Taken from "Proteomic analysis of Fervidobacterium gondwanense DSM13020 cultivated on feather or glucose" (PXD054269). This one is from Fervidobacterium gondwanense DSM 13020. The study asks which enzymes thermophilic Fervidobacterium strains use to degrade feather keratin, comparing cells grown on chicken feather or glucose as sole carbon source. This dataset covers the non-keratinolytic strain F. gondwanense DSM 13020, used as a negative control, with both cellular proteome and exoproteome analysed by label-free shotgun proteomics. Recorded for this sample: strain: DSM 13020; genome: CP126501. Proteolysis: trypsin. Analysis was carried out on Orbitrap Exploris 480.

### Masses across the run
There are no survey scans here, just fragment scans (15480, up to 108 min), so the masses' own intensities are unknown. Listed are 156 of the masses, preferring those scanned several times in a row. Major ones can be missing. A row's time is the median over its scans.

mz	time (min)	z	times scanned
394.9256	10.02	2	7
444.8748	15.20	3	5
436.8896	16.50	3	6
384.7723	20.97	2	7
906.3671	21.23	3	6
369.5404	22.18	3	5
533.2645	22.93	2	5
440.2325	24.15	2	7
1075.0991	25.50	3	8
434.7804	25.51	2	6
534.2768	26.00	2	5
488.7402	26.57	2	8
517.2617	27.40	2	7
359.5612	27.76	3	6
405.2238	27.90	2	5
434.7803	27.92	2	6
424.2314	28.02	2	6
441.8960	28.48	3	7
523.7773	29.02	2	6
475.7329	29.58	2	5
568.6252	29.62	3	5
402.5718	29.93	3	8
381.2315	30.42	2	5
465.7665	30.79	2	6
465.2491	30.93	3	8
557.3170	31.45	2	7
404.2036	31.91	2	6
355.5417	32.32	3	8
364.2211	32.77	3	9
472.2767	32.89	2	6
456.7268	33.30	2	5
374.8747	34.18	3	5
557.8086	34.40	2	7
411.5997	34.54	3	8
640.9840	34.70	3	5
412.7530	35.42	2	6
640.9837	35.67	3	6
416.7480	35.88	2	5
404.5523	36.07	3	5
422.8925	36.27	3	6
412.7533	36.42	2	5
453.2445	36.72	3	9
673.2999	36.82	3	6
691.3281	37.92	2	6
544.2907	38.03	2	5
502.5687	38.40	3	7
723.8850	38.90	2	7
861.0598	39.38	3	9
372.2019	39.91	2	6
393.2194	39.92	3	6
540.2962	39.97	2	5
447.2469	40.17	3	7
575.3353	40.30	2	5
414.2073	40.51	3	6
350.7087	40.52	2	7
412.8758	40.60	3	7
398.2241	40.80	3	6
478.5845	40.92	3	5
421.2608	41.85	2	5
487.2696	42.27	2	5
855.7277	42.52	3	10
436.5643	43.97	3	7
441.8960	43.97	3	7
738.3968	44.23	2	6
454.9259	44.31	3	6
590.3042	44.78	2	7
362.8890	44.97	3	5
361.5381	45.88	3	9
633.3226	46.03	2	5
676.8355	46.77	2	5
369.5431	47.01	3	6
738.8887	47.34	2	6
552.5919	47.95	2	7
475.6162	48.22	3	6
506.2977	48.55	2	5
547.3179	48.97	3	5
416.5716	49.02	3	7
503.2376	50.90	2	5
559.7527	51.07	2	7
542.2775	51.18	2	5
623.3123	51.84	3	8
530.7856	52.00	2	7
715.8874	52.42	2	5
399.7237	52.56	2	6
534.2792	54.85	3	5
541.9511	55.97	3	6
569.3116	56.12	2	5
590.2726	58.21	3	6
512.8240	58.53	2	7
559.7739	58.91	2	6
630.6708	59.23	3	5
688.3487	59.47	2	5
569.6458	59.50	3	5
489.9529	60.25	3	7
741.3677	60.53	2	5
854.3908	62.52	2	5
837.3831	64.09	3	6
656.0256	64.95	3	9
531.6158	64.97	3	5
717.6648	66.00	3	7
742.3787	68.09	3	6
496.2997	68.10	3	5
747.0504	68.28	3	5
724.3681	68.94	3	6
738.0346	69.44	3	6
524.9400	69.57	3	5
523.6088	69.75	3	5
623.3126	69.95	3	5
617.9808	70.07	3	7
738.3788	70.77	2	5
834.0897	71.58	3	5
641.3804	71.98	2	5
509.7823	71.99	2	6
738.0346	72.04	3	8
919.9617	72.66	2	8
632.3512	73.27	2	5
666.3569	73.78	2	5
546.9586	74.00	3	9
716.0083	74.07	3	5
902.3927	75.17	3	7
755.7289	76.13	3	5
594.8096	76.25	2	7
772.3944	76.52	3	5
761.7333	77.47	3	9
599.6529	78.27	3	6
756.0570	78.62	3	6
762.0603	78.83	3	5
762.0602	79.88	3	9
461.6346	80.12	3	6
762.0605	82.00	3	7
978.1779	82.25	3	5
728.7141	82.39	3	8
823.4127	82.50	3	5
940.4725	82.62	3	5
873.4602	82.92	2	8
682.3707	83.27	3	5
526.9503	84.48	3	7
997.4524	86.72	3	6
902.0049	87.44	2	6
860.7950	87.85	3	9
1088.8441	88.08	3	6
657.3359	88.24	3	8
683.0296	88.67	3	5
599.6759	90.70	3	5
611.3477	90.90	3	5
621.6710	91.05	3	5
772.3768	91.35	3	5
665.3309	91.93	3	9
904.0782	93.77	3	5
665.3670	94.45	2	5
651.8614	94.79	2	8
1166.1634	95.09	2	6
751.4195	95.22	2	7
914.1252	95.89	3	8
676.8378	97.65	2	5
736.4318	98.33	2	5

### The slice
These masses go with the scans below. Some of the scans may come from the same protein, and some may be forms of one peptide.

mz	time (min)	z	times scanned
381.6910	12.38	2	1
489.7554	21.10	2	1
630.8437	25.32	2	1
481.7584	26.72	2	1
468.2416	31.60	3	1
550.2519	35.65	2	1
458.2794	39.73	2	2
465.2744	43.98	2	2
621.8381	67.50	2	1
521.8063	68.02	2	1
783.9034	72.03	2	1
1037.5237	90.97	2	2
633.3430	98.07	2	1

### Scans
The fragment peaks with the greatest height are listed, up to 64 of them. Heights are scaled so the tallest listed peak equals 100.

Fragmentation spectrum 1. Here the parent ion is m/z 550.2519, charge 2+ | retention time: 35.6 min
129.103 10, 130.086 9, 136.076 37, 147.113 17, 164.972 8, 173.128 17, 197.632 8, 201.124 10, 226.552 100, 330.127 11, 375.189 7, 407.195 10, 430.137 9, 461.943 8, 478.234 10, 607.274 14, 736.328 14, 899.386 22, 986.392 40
Assignments: y1 +K (147.11) | y3 +ME (407.20) | y4 +A (478.23) | y5 +E (607.27) | y6 +E (736.33) | y7 +Y (899.39) | b2 +IS (201.12) | y1-H2O (129.10) | y1-NH3 (130.09) | a2 (173.13) | Imm-Y (136.08)
Assignment: ISYEEAMEK (prob. 99%)
From: Aspartate--tRNA ligase (aspS, A0A1M7SV08)

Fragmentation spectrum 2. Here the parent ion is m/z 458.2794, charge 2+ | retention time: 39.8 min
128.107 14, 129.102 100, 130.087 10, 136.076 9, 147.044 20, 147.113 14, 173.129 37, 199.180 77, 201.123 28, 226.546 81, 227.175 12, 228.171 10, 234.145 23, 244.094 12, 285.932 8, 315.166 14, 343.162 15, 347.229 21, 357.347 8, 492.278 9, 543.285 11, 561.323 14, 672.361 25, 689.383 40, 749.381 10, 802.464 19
Assignments: y1 +K (147.11) | y2 +S (234.15) | y3 +L (347.23) | y5 +DV (561.32) | y6 +Q (689.38) | y7 +I (802.46) | b2 +II (227.18) | y1-H2O (129.10) | y1-NH3 (130.09) | y6-NH3 (672.36) | a2 (199.18) | internal-QDV (343.16)
Assignment: IIQDVLSK (prob. 99%)
From: Aspartate--tRNA ligase (aspS, A0A1M7SV08)

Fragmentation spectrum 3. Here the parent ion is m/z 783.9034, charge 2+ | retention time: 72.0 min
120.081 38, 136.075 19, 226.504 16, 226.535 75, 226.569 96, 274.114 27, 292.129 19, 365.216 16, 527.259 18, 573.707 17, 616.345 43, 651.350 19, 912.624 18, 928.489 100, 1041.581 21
Assignments: y5 (616.35) | y8 +PQS (928.49) | y9 +L (1041.58) | b3 +GSF (292.13) | b3-H2O (274.11) | internal-PQSPQL (651.35) | Imm-F (120.08) | Imm-Y (136.08)
Assignment: GSFYALPQSPQLMK (prob. 90%)
From: Aspartate--tRNA ligase (aspS, A0A1M7SV08)

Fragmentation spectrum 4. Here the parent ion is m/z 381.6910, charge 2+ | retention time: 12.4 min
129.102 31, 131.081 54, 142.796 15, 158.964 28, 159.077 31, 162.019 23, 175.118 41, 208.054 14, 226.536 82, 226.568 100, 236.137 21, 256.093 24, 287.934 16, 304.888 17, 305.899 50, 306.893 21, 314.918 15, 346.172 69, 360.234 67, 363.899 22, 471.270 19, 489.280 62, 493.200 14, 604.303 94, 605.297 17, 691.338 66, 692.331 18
Assignments: y1 +R (175.12) | y3 +GK (360.23) | y4 +E (489.28) | y5 +D (604.30) | y6 +S (691.34) | y6++ (346.17) | b2 +AS (159.08) | y4-H2O (471.27) | y4-H2O++ (236.14) | b3-H2O (256.09) | a2 (131.08)
Assignment: ASDEGKR (prob. 99%)
From: Aspartate--tRNA ligase (aspS, A0A1M7SV08)

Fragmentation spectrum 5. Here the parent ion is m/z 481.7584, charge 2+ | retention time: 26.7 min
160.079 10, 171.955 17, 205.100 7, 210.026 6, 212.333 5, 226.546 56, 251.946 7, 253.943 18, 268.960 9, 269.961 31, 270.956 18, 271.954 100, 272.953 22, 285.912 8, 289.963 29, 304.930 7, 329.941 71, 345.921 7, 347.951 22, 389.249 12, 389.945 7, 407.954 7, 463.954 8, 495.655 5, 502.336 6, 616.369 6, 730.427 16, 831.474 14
Assignments: y3 +ITR (389.25) | y4 +I (502.34) | y5 +N (616.37) | y6 +N (730.43) | y7 +T (831.47) | a2 (205.10)
Assignment: MTNNIITR (prob. 90%)
From: Aspartate--tRNA ligase (aspS, A0A1M7SV08)

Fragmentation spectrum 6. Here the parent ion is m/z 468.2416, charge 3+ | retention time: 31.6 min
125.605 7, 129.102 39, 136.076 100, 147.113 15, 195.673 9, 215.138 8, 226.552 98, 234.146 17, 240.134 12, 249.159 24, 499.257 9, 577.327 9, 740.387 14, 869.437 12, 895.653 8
Assignments: y1 +K (147.11) | y2 +S (234.15) | y5 +TEI (577.33) | y6 +Y (740.39) | y7 +E (869.44) | y8++ +K (499.26) | y1-H2O (129.10) | a2 (249.16) | Imm-Y (136.08)
Assignment: YLEKEYTEISK (prob. 99%)
From: Aspartate--tRNA ligase (aspS, A0A1M7SV08)

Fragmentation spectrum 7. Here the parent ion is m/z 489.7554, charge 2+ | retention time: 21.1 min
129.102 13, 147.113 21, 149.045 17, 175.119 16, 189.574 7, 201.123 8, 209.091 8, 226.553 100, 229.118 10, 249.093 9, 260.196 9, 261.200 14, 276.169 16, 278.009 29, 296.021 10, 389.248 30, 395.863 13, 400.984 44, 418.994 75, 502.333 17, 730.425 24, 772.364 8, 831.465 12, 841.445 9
Relative to scan 5, this peptide measures about 15.99 Da heavier. Shared peaks include that scan's y3, y4, y6 and y7.
Assignments: y1 +R (175.12) | y2 +T (276.17) | y3 +I (389.25) | y4 +I (502.33) | y6 +NN (730.43) | y7 +T (831.47) | b2 +M[+15.9949]T (249.09)
Assignment: M[+15.9949]TNNIITR (prob. 99%)
From: Aspartate--tRNA ligase (aspS, A0A1M7SV08)

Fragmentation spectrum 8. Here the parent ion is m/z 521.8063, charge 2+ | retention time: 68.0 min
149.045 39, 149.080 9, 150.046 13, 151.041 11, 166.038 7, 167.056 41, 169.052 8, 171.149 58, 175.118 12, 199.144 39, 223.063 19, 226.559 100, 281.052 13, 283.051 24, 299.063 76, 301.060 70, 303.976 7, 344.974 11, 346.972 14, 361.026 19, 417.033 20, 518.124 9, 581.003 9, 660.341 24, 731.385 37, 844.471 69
Assignments: y1 +R (175.12) | y5 (660.34) | y6 +A (731.39) | y7 +L (844.47) | b2 +VV (199.14) | a2 (171.15)
Assignment: VVLAGWIER (prob. 98%)
From: Aspartate--tRNA ligase (aspS, A0A1M7SV08)

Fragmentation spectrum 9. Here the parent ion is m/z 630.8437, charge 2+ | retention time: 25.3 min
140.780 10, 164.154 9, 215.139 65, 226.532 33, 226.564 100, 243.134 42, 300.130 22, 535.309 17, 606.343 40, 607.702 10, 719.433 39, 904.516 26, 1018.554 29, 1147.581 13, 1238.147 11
Assignments: y5 (535.31) | y6 +A (606.34) | y7 +I (719.43) | y9 +GQ (904.52) | y10 +N (1018.55) | y11 +E (1147.58) | b2 +LE (243.13) | a2 (215.14) | internal-NGQ (300.13)
Assignment: LENGQIASTTVK (prob. 99%)
From: Aspartate--tRNA ligase (aspS, A0A1M7SV08)

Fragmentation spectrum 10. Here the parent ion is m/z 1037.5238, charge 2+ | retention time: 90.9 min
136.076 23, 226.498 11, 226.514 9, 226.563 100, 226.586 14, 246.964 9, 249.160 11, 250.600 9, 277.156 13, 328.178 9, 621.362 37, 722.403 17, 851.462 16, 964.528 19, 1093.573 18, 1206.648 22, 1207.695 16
Assignments: y5 (621.36) | y6 +T (722.40) | y7 +E (851.46) | y8 +I (964.53) | y9 +E (1093.57) | y10 +L (1206.65) | b2 +YL (277.16) | a2 (249.16) | Imm-Y (136.08)
Assignment: YLSENNFLEIETPYLTK (prob. 90%)
From: Aspartate--tRNA ligase (aspS, A0A1M7SV08)

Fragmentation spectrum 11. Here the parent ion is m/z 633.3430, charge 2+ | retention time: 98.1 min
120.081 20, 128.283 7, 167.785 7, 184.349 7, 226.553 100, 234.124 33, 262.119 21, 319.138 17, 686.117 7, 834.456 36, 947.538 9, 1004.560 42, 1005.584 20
Assignments: y7 (834.46) | y8 +L (947.54) | y9 +G (1004.56) | b2 +NF (262.12) | b3 +G (319.14) | a2 (234.12) | Imm-F (120.08)
Assignment: NFGLGGVLWFR (prob. 90%)
From: Aspartate--tRNA ligase (aspS, A0A1M7SV08)

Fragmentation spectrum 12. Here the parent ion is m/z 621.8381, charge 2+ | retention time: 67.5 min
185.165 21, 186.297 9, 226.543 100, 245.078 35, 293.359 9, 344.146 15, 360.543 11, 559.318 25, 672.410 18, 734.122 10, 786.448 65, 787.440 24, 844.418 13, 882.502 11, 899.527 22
Assignments: y5 (559.32) | y6 +I (672.41) | y7 +N (786.45) | y8 +I (899.53) | b2 +ED (245.08) | b3 +V (344.15) | y8-NH3 (882.50)
Assignment: EDVINIEGVVR (prob. 99%)
From: Aspartate--tRNA ligase (aspS, A0A1M7SV08)

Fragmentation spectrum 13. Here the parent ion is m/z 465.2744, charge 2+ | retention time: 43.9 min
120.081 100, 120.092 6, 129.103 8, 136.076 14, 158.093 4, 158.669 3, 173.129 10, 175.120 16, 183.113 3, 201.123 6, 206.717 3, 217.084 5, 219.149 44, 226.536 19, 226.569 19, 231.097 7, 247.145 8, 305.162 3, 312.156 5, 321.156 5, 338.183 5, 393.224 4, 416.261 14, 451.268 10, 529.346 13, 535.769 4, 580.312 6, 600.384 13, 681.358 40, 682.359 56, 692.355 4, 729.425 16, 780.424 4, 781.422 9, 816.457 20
Assignments: y1 +R (175.12) | y4 +GAL (416.26) | y5 +L (529.35) | y6 +A (600.38) | y7 +E (729.43) | y8 +S (816.46) | b2 +LS (201.12) | y1-NH3 (158.09) | b2-H2O (183.11) | b3-H2O (312.16) | a2 (173.13)
Assignment: LSEALGALR (prob. 99%)
From: Aspartate--tRNA ligase (aspS, A0A1M7SV08)
Likely interfering peptide: FVTEIYR, charge 2, m/z 464.25; its peaks: b2 (247.15) | y2 (338.18) | y3 (451.27) | y4 (580.31) | y5 (681.36) | y6 (780.42)

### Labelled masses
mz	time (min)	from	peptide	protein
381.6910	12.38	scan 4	ASDEGKR	aspS
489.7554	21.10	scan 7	M[+15.9949]TNNIITR	aspS
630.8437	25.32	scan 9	LENGQIASTTVK	aspS
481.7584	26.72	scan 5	MTNNIITR	aspS
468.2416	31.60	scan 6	YLEKEYTEISK	aspS
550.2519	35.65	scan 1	ISYEEAMEK	aspS
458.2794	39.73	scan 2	IIQDVLSK	aspS
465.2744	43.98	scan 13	LSEALGALR	aspS
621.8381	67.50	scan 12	EDVINIEGVVR	aspS
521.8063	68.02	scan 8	VVLAGWIER	aspS
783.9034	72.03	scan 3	GSFYALPQSPQLMK	aspS
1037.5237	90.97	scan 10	YLSENNFLEIETPYLTK	aspS
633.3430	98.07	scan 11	NFGLGGVLWFR	aspS

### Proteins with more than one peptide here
- Scans 1, 2, 3, 4, 5, 6, 7, 8, 9, 10, 11, 12 and 13: 12 peptides of Aspartate--tRNA ligase (aspS, A0A1M7SV08). These scans cover residues 12-27, 66-76, 133-140, 150-166, 184-197, 269-277, 305-312, 339-372 and 393-401 of its 574 residues.